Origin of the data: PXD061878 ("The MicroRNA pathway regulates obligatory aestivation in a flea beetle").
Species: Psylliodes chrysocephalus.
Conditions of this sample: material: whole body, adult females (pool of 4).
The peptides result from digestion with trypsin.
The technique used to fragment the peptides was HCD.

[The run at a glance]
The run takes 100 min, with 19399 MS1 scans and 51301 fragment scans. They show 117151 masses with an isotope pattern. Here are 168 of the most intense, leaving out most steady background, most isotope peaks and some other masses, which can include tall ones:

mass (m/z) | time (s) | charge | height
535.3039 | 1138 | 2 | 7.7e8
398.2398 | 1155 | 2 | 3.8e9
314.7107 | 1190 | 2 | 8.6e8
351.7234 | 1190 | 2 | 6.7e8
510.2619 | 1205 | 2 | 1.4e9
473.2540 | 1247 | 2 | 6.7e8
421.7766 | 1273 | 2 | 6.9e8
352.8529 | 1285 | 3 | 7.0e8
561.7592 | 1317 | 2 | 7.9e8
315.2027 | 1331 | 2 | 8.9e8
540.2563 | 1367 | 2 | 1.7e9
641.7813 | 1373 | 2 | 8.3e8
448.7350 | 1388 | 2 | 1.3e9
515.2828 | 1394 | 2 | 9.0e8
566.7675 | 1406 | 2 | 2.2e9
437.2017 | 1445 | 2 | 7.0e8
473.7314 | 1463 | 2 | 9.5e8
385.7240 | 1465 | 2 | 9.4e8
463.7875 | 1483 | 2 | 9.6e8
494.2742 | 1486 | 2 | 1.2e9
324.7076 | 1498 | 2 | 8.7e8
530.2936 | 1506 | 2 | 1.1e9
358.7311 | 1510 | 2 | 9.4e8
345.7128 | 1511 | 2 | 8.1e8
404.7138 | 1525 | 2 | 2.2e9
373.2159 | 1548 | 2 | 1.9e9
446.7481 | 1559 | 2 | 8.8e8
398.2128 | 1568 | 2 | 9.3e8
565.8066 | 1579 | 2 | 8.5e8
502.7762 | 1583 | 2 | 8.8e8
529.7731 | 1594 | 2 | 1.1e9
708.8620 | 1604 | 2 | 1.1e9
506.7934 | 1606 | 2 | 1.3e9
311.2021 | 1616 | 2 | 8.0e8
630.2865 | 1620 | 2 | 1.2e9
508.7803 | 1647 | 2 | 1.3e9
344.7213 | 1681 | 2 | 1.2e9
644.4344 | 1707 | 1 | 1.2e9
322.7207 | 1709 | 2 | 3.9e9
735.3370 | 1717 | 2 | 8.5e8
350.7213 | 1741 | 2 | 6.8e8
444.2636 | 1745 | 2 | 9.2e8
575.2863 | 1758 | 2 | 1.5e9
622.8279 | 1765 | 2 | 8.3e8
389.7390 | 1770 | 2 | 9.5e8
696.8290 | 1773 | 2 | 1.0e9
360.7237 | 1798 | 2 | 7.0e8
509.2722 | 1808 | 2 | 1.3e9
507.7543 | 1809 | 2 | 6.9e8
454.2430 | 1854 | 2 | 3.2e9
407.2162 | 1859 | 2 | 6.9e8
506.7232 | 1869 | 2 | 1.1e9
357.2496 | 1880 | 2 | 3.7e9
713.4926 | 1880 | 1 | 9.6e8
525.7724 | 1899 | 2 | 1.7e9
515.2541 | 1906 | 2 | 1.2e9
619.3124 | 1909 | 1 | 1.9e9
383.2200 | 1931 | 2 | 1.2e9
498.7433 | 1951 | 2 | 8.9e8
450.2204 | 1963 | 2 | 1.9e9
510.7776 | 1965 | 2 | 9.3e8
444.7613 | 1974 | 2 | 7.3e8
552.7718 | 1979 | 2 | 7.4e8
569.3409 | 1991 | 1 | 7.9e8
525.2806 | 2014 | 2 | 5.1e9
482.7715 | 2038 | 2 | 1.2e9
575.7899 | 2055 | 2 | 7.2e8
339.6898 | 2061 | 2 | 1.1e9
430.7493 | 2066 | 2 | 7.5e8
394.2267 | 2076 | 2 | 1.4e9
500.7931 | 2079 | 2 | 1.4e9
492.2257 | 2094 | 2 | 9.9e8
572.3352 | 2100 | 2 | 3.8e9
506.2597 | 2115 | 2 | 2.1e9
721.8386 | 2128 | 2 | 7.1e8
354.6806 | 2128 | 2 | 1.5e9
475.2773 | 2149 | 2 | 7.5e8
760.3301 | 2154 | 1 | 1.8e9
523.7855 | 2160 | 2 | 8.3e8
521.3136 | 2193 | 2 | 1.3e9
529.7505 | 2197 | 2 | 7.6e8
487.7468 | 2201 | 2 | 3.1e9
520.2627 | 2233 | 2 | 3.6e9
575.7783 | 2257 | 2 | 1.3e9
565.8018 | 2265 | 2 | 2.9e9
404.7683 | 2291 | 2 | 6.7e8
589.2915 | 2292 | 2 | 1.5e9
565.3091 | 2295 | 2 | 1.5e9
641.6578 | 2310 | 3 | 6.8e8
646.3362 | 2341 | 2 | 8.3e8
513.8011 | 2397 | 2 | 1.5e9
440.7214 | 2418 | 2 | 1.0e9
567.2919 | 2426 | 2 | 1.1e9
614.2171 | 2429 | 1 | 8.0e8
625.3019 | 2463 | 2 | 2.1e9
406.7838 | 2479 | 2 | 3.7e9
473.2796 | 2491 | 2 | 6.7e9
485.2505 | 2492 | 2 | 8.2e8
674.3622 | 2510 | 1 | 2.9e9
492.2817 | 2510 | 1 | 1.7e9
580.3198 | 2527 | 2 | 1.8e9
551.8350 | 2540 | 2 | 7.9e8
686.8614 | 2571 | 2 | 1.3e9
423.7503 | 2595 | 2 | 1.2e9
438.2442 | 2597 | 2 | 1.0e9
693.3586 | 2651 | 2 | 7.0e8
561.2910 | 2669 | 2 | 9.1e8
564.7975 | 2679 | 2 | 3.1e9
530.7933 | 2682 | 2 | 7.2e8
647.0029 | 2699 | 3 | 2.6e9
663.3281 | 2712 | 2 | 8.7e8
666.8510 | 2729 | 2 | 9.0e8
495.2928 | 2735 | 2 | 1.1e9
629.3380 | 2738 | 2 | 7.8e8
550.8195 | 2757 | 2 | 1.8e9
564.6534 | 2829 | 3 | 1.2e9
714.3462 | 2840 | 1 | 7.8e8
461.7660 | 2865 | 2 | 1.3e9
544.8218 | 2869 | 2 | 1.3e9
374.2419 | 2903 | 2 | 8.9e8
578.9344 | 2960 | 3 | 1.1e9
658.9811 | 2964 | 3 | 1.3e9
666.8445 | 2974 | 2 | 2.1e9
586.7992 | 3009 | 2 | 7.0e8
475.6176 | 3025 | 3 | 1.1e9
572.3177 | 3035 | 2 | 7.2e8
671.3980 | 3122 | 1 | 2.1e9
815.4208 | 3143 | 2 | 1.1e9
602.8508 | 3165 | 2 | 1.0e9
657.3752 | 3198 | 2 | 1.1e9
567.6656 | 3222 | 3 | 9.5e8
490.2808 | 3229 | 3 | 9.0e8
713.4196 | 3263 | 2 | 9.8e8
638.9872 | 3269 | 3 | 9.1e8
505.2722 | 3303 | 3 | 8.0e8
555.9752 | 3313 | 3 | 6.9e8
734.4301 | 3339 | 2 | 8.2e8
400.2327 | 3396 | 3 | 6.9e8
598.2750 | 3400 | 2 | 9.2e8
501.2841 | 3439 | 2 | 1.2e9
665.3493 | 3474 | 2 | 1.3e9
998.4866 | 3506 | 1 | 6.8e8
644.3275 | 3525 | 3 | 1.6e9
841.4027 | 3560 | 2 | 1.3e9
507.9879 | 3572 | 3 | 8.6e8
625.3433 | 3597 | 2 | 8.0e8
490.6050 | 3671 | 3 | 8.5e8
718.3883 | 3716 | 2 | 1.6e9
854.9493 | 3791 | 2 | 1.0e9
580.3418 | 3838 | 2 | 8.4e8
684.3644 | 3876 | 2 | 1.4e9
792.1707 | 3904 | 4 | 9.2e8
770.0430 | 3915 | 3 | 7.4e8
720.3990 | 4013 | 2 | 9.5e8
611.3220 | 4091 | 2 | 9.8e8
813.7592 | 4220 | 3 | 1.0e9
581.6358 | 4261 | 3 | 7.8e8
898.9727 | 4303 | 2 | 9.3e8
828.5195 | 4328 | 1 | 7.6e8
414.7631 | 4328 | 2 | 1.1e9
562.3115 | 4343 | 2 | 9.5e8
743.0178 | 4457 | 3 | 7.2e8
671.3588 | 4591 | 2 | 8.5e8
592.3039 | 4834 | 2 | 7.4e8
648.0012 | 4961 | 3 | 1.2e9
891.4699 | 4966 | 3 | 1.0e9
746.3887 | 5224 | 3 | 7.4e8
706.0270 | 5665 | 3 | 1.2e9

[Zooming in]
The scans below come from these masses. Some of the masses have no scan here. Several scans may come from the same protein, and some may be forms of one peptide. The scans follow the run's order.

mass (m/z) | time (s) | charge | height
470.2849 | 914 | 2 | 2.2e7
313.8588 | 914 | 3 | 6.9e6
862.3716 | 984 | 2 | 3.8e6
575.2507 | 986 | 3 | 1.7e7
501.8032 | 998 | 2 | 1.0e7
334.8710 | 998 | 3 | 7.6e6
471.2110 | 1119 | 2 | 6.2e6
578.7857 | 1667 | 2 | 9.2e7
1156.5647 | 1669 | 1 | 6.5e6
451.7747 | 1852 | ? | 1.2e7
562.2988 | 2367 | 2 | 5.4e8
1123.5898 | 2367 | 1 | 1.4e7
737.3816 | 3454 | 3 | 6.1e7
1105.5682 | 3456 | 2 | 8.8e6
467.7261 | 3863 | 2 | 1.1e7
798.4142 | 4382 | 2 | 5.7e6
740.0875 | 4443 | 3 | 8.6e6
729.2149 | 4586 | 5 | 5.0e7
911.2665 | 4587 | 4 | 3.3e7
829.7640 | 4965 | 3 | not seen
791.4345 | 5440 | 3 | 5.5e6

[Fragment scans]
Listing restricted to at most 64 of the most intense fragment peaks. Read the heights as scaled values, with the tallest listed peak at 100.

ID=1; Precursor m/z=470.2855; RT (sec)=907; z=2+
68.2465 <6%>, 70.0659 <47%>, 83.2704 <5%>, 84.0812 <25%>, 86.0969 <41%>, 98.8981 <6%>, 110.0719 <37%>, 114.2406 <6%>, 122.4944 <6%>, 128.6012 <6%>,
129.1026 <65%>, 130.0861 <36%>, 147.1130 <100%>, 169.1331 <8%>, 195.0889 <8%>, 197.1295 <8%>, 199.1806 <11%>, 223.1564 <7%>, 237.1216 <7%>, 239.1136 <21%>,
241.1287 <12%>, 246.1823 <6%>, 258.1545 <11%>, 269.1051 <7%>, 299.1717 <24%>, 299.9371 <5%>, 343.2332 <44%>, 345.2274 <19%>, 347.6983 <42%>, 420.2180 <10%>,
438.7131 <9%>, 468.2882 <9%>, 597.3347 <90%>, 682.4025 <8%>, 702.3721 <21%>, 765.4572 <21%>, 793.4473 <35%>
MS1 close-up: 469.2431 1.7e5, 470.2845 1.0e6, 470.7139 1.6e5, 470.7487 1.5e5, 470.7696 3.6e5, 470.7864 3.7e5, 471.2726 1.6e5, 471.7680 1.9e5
Ranked matches:
1) TRPLEPVK [near certain, 98%]
Interpreted peaks: y1 147.1130, y2 246.1823, y3 343.2332, y6 682.4025, b2 258.1545, b4 468.2882, b5 597.3347, b5++ 299.1717, b6++ 347.6983, b7 793.4473, y1-H2O 129.1026, y1-NH3 130.0861, b2-NH3 241.1287, a7 765.4572, internal PV-CO 169.1331, internal PV 197.1295, P immonium 70.0659, K-NH3 immonium 84.0812, L/I immonium 86.0969

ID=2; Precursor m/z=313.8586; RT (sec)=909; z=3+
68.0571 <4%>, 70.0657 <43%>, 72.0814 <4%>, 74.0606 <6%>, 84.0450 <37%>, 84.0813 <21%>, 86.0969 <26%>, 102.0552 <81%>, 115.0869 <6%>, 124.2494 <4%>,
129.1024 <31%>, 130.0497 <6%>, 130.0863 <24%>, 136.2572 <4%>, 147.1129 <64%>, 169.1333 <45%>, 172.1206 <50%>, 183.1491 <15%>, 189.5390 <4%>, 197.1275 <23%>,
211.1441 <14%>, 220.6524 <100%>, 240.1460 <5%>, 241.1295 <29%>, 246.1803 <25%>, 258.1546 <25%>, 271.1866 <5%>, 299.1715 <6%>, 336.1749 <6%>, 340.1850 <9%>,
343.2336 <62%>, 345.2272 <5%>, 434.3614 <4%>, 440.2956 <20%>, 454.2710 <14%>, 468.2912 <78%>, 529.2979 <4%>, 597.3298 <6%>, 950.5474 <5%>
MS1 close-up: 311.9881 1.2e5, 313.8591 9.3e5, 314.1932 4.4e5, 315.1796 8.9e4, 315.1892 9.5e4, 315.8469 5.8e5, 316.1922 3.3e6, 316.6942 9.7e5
The same neutral mass as scan 1, at another charge and at about the same time. Recurring here: scan 1's b2, b4, b5, b5++, y1, y2 and y3.
Ranked matches:
1) TRPLEPVK [near certain, 99%]
Interpreted peaks: y1 147.1129, y1++ 74.0606, y2 246.1803, y3 343.2336, y3++ 172.1206, b2 258.1546, b4 468.2912, b5 597.3298, b5++ 299.1715, y1-H2O 129.1024, y1-NH3 130.0863, y4-H2O 454.2710, b2-H2O 240.1460, b2-NH3 241.1295, a4 440.2956, internal PV-CO 169.1333, internal PL-CO 183.1491, internal PV 197.1275, internal PL 211.1441, internal PLE 340.1850, P immonium 70.0657, V immonium 72.0814, E-H2O immonium 84.0450, K-NH3 immonium 84.0813, L/I immonium 86.0969, E immonium 102.0552

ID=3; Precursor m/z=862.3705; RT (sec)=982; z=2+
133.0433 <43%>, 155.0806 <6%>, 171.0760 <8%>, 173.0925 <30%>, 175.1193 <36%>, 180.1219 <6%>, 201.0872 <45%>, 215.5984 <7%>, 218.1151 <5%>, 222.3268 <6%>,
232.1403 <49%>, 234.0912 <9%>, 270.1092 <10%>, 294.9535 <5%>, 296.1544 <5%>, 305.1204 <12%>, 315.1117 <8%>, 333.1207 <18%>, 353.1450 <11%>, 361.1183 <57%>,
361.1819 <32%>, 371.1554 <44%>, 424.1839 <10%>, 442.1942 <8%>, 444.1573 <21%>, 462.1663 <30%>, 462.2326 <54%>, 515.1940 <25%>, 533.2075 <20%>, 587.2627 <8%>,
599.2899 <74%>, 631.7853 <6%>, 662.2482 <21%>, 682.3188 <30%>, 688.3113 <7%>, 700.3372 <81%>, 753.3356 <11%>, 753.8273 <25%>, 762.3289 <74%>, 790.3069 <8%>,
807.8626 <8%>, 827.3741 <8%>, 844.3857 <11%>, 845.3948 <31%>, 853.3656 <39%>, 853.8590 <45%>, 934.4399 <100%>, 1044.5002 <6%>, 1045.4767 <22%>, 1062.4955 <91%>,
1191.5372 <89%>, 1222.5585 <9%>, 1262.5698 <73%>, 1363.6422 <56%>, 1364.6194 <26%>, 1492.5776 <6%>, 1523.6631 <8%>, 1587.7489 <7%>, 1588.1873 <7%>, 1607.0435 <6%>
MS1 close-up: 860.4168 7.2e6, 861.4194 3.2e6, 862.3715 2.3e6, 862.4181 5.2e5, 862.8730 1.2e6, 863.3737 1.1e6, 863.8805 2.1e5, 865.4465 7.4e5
Ranked matches:
1) AEC[Carbamidomethyl]TAEQAYTHTEGR [near certain, 99%]
Interpreted peaks: y1 175.1193, y2 232.1403, y3 361.1819, y4 462.2326, y5 599.2899, y6 700.3372, y8 934.4399, y9 1062.4955, y10 1191.5372, y11 1262.5698, y11++ 631.7853, y12 1363.6422, y12++ 682.3188, y13 1523.6631, y13++ 762.3289, b2 201.0872, b3 361.1183, b4 462.1663, b5 533.2075, b6 662.2482, b7 790.3069, b13 1492.5776, y7-H2O 845.3948, y9-H2O 1044.5002, y9-NH3 1045.4767, y10-H2O++ 587.2627, y13-H2O++ 753.3356, y13-NH3++ 753.8273, b4-H2O 444.1573, b5-H2O 515.1940, a2 173.0925, a3 333.1207, p-H2O++ 853.3656, p-NH3++ 853.8590, C(cam) immonium 133.0433

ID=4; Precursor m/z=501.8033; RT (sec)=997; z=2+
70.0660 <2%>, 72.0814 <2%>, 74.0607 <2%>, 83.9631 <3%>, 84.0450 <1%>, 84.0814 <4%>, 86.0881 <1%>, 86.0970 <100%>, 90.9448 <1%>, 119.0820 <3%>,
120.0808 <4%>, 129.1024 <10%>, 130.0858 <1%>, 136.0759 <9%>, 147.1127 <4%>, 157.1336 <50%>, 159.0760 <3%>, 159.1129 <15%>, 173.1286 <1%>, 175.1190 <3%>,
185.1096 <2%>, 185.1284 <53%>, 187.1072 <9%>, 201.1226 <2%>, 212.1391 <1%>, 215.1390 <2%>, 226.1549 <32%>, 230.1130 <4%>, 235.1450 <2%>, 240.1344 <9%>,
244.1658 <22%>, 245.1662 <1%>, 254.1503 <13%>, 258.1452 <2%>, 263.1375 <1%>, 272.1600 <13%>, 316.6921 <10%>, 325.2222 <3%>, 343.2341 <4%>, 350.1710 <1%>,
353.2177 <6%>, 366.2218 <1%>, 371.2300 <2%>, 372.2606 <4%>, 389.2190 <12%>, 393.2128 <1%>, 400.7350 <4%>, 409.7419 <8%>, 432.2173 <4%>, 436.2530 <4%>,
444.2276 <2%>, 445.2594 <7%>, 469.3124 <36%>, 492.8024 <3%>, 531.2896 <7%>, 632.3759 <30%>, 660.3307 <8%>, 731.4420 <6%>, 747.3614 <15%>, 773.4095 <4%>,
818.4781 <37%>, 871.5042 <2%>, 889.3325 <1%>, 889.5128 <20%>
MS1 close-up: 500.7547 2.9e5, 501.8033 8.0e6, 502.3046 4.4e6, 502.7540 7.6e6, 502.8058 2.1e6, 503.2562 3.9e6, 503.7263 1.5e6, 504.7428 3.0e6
Ranked matches:
1) IASVYPKPK [near certain, 99%]
Interpreted peaks: y1 147.1127, y2 244.1658, y3 372.2606, y4 469.3124, y5 632.3759, y5++ 316.6921, y6 731.4420, y6++ 366.2218, y7 818.4781, y7++ 409.7419, y8 889.5128, y8++ 445.2594, b2 185.1284, b3 272.1600, b4 371.2300, y1-H2O 129.1024, y1-NH3 130.0858, y2-H2O 226.1549, y7-H2O++ 400.7350, y8-H2O 871.5042, y8-H2O++ 436.2530, b3-H2O 254.1503, b4-H2O 353.2177, a2 157.1336, a4 343.2341, p-H2O++ 492.8024, internal AS 159.0760, internal SV-CO 159.1129, internal SV 187.1072, internal VY-CO 235.1450, internal VY 263.1375, internal SVY 350.1710, internal YPK 389.2190, P immonium 70.0660, V immonium 72.0814, K-NH3 immonium 84.0814, L/I immonium 86.0970, Y immonium 136.0759
Probable co-eluting peptide: GSLSEVQER [z=2] - y1 175.1190, b3 258.1452, y3 432.2173, y4 531.2896, y5 660.3307, y6 747.3614

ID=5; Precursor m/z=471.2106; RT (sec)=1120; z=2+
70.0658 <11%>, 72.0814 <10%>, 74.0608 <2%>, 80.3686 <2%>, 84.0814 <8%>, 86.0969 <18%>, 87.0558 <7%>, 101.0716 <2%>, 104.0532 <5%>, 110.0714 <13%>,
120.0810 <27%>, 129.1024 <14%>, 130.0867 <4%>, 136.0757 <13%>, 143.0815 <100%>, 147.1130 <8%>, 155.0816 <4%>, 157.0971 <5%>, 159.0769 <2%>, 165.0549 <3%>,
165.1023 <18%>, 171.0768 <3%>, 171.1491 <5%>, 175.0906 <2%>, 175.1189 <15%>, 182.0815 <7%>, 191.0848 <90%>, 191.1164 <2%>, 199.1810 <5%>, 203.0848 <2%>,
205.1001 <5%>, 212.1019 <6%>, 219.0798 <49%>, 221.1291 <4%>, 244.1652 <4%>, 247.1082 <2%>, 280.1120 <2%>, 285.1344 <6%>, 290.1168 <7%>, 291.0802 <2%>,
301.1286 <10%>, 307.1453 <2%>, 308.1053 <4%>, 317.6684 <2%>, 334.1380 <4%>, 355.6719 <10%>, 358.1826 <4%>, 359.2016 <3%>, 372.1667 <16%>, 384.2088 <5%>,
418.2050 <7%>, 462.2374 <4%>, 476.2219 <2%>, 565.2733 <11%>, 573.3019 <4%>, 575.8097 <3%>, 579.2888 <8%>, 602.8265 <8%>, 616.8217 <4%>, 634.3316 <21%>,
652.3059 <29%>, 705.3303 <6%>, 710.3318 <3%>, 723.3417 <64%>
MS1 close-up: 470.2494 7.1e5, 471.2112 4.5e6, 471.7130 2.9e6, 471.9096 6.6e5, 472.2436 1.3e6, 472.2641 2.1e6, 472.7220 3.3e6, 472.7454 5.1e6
Ranked matches:
1) SMASFNER [near certain, 98%]
Interpreted peaks: y1 175.1189, y3 418.2050, y4 565.2733, y5 652.3059, y6 723.3417, b2 219.0798, b3 290.1168, y6-H2O 705.3303, a2 191.0848, internal AS 159.0769, internal MA-CO 175.0906, internal MA 203.0848, N immonium 87.0558, M immonium 104.0532, F immonium 120.0810

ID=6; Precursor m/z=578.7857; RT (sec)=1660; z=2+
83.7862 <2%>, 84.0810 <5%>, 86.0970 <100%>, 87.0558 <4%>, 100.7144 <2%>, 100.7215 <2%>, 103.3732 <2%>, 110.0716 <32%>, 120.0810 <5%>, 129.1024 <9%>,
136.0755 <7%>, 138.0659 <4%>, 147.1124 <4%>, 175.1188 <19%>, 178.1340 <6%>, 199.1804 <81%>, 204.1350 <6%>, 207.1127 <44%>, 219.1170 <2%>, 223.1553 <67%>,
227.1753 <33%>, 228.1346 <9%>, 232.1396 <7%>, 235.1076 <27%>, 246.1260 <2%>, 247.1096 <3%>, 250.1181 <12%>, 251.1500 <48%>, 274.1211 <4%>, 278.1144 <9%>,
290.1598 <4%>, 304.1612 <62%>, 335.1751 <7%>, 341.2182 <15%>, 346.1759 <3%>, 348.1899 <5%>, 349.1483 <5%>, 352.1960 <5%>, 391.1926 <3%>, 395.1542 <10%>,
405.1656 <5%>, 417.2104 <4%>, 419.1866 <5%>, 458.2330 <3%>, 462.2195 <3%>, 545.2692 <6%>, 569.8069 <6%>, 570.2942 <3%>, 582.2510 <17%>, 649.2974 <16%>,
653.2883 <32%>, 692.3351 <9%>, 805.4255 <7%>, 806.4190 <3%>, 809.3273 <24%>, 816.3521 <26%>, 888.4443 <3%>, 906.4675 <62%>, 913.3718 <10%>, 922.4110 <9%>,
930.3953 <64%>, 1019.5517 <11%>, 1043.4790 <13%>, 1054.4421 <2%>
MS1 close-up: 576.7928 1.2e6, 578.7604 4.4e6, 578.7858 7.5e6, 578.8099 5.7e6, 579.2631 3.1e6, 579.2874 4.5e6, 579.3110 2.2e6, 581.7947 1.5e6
Ranked matches:
1) ILNYAYDER [near certain, 99%]
Interpreted peaks: y1 175.1188, y2 304.1612, y3 419.1866, y4 582.2510, y5 653.2883, y6 816.3521, y7 930.3953, y8 1043.4790, b2 227.1753, b3 341.2182, y7-NH3 913.3718, a2 199.1804, internal YA-CO 207.1127, internal LN 228.1346, internal YA 235.1076, internal NY-CO 250.1181, internal NY 278.1144, internal NYA 349.1483, L/I immonium 86.0970, N immonium 87.0558, Y immonium 136.0755

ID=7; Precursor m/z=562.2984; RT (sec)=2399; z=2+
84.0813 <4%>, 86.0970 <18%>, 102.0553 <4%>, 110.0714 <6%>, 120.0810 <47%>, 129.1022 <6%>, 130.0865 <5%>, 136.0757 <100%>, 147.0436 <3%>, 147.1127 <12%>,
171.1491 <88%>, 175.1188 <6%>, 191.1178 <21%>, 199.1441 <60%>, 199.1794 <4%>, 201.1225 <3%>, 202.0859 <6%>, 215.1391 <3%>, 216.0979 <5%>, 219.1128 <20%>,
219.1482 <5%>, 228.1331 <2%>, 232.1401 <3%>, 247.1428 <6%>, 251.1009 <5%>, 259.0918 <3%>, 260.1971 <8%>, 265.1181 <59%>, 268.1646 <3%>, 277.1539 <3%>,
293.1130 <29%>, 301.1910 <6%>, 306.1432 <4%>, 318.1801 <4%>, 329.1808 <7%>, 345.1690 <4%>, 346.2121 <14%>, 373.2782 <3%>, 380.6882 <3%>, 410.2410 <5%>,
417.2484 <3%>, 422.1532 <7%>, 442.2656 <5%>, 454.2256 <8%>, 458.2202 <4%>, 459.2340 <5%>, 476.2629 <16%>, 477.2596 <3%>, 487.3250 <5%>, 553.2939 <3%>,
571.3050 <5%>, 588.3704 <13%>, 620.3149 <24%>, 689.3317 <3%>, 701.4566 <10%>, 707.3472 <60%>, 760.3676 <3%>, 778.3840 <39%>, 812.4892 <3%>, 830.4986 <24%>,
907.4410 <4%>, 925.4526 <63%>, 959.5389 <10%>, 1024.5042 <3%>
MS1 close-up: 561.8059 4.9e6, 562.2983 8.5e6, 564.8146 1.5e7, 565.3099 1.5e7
Ranked matches:
1) VVFASGSPFGR [near certain, 99%]
Interpreted peaks: y1 175.1188, y2 232.1401, y4 476.2629, y6 620.3149, y7 707.3472, y8 778.3840, y9 925.4526, b2 199.1441, b3 346.2121, b4 417.2484, y4-NH3 459.2340, y7-H2O 689.3317, y7-H2O++ 345.1690, y8-H2O 760.3676, y8-H2O++ 380.6882, y9-H2O 907.4410, y9-H2O++ 454.2256, a2 171.1491, p-H2O++ 553.2939, internal FA-CO 191.1178, internal ASG 216.0979, internal FA 219.1128, internal VF-CO 219.1482, internal VF 247.1428, internal FAS 306.1432, internal VFA 318.1801, F immonium 120.0810

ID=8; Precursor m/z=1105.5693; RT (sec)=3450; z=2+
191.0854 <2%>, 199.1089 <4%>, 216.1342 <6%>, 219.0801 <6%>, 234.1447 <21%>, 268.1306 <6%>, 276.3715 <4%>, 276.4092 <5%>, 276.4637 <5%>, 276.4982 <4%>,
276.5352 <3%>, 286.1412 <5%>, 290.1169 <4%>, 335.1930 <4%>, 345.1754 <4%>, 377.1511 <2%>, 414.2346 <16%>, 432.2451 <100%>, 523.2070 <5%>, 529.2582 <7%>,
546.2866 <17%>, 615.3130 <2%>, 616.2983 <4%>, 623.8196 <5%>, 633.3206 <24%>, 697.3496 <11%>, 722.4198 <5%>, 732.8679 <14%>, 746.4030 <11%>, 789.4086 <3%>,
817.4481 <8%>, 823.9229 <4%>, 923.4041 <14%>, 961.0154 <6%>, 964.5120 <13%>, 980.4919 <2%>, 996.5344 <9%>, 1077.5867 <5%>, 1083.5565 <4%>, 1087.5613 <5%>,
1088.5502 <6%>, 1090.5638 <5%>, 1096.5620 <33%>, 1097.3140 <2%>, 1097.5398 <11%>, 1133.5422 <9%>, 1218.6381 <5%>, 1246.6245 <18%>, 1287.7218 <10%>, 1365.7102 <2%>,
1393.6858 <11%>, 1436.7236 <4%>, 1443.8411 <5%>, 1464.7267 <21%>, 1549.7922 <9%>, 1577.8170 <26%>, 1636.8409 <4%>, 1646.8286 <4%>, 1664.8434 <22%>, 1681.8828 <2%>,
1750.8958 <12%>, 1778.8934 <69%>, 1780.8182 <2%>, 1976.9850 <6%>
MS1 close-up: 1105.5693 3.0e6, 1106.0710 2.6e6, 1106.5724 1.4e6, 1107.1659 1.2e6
Against scan 5, this peptide measures about 1268.72 Da heavier. Shared peaks include scan 5's b2 and b3. Shifted by that mass: that scan's y1 to 1443.8411 (y13 here).
Ranked matches:
1) SMASFNERPIIFALSNPTSK [near certain, 99%]
Interpreted peaks: y2 234.1447, y3 335.1930, y4 432.2451, y5 546.2866, y6 633.3206, y7 746.4030, y8 817.4481, y9 964.5120, y10 1077.5867, y12 1287.7218, y13 1443.8411, y13++ 722.4198, y17++ 961.0154, y18++ 996.5344, b2 219.0801, b3 290.1169, b4 377.1511, b8 923.4041, b10 1133.5422, b11 1246.6245, b11++ 623.8196, b12 1393.6858, b12++ 697.3496, b13 1464.7267, b13++ 732.8679, b14 1577.8170, b14++ 789.4086, b15 1664.8434, b16 1778.8934, b18 1976.9850, y2-H2O 216.1342, y4-H2O 414.2346, y5-NH3 529.2582, y6-H2O 615.3130, y6-NH3 616.2983, b15-H2O 1646.8286, b15-H2O++ 823.9229, b18-NH3++ 980.4919, a2 191.0854, a11 1218.6381, a15 1636.8409, a16 1750.8958, p-H2O++ 1096.5620, internal PT 199.1089, internal PTS-H2O 268.1306, internal PTS 286.1412

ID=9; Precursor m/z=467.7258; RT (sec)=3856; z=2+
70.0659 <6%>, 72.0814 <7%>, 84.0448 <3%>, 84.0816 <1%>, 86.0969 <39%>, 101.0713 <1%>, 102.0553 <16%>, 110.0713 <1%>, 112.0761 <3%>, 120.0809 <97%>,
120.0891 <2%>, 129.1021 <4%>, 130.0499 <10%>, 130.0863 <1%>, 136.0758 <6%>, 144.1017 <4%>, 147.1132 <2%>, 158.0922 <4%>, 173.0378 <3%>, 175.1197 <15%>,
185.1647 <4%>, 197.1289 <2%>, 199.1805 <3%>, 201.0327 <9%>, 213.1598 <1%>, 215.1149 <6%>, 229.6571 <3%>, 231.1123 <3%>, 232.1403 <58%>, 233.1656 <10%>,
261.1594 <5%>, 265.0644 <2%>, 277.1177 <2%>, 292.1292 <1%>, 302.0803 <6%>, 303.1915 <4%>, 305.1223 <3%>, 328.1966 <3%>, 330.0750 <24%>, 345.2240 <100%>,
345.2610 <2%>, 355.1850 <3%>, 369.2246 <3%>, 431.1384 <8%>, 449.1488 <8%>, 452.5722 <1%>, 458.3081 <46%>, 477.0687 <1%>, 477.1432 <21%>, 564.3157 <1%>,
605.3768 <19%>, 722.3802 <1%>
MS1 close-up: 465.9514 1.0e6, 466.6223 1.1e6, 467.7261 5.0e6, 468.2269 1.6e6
Ranked matches:
1) C[Pyro-carbamidomethyl]GEFIIGR [likely, 75%]
Interpreted peaks: y1 175.1197, y2 232.1403, y3 345.2240, y4 458.3081, y4++ 229.6571, y5 605.3768, y5++ 303.1915, b2 201.0327, b3 330.0750, b4 477.1432, y1-NH3 158.0922, y2-NH3 215.1149, y3-NH3 328.1966, a2 173.0378, a3 302.0803, a4 449.1488, internal FI-CO 233.1656, internal FI 261.1594, internal EF 277.1177, E-H2O immonium 84.0448, L/I immonium 86.0969, E immonium 102.0553, F immonium 120.0809

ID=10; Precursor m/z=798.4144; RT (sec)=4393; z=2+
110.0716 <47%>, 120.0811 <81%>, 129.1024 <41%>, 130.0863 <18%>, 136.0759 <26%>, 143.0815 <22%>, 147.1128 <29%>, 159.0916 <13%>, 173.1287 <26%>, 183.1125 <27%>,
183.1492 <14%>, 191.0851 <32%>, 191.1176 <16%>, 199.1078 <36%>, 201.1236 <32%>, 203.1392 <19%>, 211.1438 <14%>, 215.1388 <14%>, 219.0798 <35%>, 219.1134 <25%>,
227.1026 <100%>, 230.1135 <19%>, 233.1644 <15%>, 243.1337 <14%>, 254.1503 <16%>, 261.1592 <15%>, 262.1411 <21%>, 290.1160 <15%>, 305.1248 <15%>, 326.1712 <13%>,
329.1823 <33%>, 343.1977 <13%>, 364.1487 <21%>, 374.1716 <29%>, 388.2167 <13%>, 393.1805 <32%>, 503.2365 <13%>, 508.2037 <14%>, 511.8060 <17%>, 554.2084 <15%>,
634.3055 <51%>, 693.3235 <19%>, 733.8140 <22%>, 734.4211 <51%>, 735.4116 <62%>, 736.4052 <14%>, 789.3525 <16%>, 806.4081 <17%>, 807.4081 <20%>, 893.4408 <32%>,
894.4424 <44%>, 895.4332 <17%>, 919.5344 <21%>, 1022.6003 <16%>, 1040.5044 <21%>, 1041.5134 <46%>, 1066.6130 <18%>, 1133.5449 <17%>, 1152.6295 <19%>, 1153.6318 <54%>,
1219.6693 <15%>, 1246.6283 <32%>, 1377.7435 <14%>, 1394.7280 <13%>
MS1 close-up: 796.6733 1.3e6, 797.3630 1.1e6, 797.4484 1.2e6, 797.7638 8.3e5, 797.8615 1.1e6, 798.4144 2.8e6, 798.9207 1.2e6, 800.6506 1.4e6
Ranked matches:
1) SMASFNERPIIFAL [toss-up, 40%]
Interpreted peaks: y2 203.1392, y10 1219.6693, y12 1377.7435, b2 219.0798, b3 290.1160, b10 1133.5449, b11 1246.6283, a2 191.0851, F immonium 120.0811

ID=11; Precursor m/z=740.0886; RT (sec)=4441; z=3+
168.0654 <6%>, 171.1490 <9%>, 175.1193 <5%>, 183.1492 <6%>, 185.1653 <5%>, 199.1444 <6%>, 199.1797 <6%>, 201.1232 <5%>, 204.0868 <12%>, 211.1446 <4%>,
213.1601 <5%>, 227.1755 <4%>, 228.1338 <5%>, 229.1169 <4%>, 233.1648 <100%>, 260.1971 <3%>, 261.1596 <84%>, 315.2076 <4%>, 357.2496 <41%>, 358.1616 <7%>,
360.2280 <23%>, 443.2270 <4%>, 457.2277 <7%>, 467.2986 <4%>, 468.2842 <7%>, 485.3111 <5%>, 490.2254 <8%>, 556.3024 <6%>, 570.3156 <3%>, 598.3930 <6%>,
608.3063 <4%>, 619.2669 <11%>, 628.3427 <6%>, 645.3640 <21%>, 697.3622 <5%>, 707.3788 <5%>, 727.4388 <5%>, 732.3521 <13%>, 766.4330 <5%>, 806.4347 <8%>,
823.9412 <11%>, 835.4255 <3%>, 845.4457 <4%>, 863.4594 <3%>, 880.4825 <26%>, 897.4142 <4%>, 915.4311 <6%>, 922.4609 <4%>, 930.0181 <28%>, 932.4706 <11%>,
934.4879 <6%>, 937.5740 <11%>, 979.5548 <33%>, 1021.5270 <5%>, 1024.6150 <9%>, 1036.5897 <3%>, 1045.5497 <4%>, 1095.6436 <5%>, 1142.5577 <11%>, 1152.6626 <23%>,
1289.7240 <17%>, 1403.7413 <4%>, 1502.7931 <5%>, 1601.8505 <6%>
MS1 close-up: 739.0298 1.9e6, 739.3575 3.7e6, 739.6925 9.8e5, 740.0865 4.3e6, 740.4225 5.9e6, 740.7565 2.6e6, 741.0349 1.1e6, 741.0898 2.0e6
Ranked matches:
1) FLVVLDEIHGASPIEIQPLK [near certain, 99%]
Interpreted peaks: y2 260.1971, y3 357.2496, y4 485.3111, y5 598.3930, y6 727.4388, y8 937.5740, y9 1024.6150, y10 1095.6436, y11 1152.6626, y12 1289.7240, y12++ 645.3640, y14++ 766.4330, y15++ 823.9412, y16++ 880.4825, y17++ 930.0181, y18++ 979.5548, b2 261.1596, b3 360.2280, y4-H2O 467.2986, y4-NH3 468.2842, a2 233.1648, internal VV-CO 171.1490, internal PI-CO 183.1492, internal LV-CO 185.1653, internal VV 199.1444, internal LD-CO 201.1232, internal PI 211.1446, internal LV 213.1601, internal LD 229.1169, internal LDE 358.1616, internal VLDE 457.2277

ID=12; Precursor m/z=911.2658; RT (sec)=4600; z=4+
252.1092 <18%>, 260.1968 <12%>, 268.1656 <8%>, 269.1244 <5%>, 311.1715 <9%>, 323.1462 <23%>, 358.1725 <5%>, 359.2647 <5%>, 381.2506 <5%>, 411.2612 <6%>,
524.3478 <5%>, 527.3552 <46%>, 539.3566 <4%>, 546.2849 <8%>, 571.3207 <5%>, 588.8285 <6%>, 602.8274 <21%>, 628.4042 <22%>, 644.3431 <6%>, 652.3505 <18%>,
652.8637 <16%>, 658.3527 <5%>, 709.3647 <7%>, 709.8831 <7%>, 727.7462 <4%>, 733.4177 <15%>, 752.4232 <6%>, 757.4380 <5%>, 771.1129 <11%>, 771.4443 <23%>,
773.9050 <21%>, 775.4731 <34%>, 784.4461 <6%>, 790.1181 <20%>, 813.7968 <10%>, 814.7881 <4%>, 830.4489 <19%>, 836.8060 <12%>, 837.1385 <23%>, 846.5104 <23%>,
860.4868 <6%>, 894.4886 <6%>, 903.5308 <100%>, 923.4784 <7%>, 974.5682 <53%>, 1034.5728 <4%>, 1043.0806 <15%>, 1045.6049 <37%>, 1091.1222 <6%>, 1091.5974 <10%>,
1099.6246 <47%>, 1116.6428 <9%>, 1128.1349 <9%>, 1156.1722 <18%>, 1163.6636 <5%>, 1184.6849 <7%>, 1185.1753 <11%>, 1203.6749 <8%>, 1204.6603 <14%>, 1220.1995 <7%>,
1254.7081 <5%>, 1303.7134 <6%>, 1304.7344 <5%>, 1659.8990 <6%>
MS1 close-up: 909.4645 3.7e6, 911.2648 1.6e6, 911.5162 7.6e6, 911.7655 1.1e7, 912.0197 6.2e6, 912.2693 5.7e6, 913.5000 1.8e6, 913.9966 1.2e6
Ranked matches:
1) NHAPIKDFPAIVNEIKPSILIGASAAAGAFTPAVLK [near certain, 99%]
Interpreted peaks: y2 260.1968, y3 359.2647, y5 527.3552, y6 628.4042, y7 775.4731, y8 846.5104, y9 903.5308, y10 974.5682, y11 1045.6049, y12 1116.6428, y13 1203.6749, b2 252.1092, b3 323.1462, b8 923.4784, b10++ 546.2849, b11 1204.6603, b11++ 602.8274, b12 1303.7134, b14++ 773.9050, b15 1659.8990, b15++ 830.4489, b16++ 894.4886, b19++ 1043.0806, b20++ 1099.6246, b20+++ 733.4177, b21++ 1156.1722, b21+++ 771.1129, b22++ 1184.6849, b22+++ 790.1181, b23++ 1220.1995, b23+++ 813.7968, b19-NH3++ 1034.5728, b24-H2O++ 1254.7081, internal PAV 268.1656, internal PAIV 381.2506, internal PSIL 411.2612, internal PSILI 524.3478, b21+++ isotope 771.4443

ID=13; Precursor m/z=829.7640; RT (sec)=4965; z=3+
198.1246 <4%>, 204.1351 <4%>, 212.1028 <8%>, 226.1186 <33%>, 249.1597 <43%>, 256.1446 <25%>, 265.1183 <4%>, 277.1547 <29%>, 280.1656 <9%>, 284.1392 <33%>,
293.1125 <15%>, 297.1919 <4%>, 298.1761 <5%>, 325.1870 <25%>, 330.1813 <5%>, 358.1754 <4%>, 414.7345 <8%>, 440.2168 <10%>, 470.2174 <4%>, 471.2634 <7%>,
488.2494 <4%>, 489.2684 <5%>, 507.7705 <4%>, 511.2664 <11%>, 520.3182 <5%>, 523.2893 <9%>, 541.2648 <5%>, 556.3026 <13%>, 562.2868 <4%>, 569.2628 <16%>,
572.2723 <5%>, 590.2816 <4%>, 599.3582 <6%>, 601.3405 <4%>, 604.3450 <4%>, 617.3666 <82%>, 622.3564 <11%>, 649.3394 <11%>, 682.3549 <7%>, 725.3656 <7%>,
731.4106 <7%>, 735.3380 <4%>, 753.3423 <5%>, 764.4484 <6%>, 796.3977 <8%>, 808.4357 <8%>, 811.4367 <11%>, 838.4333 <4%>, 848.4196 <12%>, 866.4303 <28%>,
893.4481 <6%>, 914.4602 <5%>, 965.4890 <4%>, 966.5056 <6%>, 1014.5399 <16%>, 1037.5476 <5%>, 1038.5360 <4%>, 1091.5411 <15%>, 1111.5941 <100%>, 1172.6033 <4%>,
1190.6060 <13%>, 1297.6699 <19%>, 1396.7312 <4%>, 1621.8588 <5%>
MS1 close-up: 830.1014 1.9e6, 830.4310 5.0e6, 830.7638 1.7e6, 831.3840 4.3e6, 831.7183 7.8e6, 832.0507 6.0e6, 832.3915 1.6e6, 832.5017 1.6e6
Ranked matches:
1) YIYEPSLPQVWPWPNPPYIK [near certain, 99%]
Interpreted peaks: y4 520.3182, y5 617.3666, y6 731.4106, y7++ 414.7345, y8 1014.5399, y8++ 507.7705, y9 1111.5941, y9++ 556.3026, y10 1297.6699, y10++ 649.3394, y11 1396.7312, y13 1621.8588, y13++ 811.4367, b2 277.1547, b3 440.2168, b4 569.2628, b6 753.3423, b7 866.4303, b9 1091.5411, b10 1190.6060, b6-H2O 735.3380, b7-H2O 848.4196, b10-H2O 1172.6033, a2 249.1597, a4 541.2648, a7 838.4333, internal PQ-CO 198.1246, internal PN 212.1028, internal PQ 226.1186, internal WP-CO 256.1446, internal YE-CO 265.1183, internal PSL-H2O 280.1656, internal WP 284.1392, internal YE 293.1125, internal PSL 298.1761, internal PQV 325.1870, internal PPY 358.1754, internal WPW 470.2174, internal PPYI 471.2634, internal PQVW 511.2664, internal PSLPQ 523.2893, internal PSLPQV 622.3564, internal PNPPYI 682.3549

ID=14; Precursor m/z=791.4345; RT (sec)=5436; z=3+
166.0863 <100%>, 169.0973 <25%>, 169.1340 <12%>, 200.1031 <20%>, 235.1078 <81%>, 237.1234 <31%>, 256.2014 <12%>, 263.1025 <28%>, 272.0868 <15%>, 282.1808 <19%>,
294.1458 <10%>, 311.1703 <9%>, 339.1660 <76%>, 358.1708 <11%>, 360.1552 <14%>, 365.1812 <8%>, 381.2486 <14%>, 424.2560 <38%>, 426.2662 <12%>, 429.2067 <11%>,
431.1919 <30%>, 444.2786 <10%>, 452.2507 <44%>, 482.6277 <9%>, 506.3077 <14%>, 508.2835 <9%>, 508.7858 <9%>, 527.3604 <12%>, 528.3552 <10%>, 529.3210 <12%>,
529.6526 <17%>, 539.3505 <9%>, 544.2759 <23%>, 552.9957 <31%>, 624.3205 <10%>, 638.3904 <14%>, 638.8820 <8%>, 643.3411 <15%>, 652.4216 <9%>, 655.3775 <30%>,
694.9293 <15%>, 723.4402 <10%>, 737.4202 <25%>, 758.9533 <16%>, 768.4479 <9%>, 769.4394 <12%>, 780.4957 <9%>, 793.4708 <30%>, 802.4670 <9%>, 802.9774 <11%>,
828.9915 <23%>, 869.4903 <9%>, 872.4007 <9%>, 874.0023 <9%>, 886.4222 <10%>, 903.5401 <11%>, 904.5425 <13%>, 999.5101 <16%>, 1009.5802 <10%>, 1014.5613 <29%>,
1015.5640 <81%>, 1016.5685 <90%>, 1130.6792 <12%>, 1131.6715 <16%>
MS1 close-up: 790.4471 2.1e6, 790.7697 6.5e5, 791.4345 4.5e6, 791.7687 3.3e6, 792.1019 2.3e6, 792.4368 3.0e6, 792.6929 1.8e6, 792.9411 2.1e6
Ranked matches:
1) DFPAIVNEIKPSILIGASAAAGAF [near certain, 99%]
Interpreted peaks: y1 166.0863, y2 237.1234, y3 294.1458, y4 365.1812, b2 263.1025, b3 360.1552, b4 431.1919, b5 544.2759, b6 643.3411, b8 886.4222, b9 999.5101, b14++ 769.4394, a2 235.1078, internal AAG 200.1031, internal PAI 282.1808, internal PAIV 381.2486

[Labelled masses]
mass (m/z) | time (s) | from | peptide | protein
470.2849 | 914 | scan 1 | TRPLEPVK | Malic enzyme (A0A9P0CCI7)
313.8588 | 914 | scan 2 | TRPLEPVK | Malic enzyme (A0A9P0CCI7)
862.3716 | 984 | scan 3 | AEC[Carbamidomethyl]TAEQAYTHTEGR | Malic enzyme (A0A9P0CCI7)
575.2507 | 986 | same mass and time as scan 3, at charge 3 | AEC[Carbamidomethyl]TAEQAYTHTEGR | Malic enzyme (A0A9P0CCI7)
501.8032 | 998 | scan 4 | IASVYPKPK | Malic enzyme (A0A9P0CCI7)
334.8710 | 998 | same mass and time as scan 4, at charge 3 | IASVYPKPK | Malic enzyme (A0A9P0CCI7)
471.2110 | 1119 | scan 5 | SMASFNER | Malic enzyme (A0A9P0CCI7)
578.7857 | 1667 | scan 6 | ILNYAYDER | Malic enzyme (A0A9P0CCI7)
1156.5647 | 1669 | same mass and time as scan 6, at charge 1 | ILNYAYDER | Malic enzyme (A0A9P0CCI7)
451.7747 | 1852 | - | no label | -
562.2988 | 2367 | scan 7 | VVFASGSPFGR | Malic enzyme (A0A9P0CCI7)
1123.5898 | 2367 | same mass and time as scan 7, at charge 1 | VVFASGSPFGR | Malic enzyme (A0A9P0CCI7)
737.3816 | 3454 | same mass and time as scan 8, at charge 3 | SMASFNERPIIFALSNPTSK | Malic enzyme (A0A9P0CCI7)
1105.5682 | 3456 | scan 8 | SMASFNERPIIFALSNPTSK | Malic enzyme (A0A9P0CCI7)
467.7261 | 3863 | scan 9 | C[Pyro-carbamidomethyl]GEFIIGR (uncertain) | LIM domain-containing protein (A0A9P0DCP8), if the peptide is right
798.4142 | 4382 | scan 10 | SMASFNERPIIFAL (only a guess) | Malic enzyme (A0A9P0CCI7), if the peptide is right
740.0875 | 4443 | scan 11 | FLVVLDEIHGASPIEIQPLK | Coatomer subunit epsilon (A0A9P0G326)
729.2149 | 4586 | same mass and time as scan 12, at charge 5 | NHAPIKDFPAIVNEIKPSILIGASAAAGAFTPAVLK | Malic enzyme (A0A9P0CCI7)
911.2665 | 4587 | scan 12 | NHAPIKDFPAIVNEIKPSILIGASAAAGAFTPAVLK | Malic enzyme (A0A9P0CCI7)
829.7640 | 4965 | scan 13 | YIYEPSLPQVWPWPNPPYIK | Malic enzyme (A0A9P0CCI7)
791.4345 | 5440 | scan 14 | DFPAIVNEIKPSILIGASAAAGAF | Malic enzyme (A0A9P0CCI7)

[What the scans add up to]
- Scans 1, 2, 3, 4, 5, 6, 7, 8, 12, 13 and 14: 10 peptides of Malic enzyme (PSYICH_LOCUS2611, A0A9P0CCI7). These scans cover residues 394-475, 553-570 and 583-610 of its 613 residues. Scan 10 may belong here too.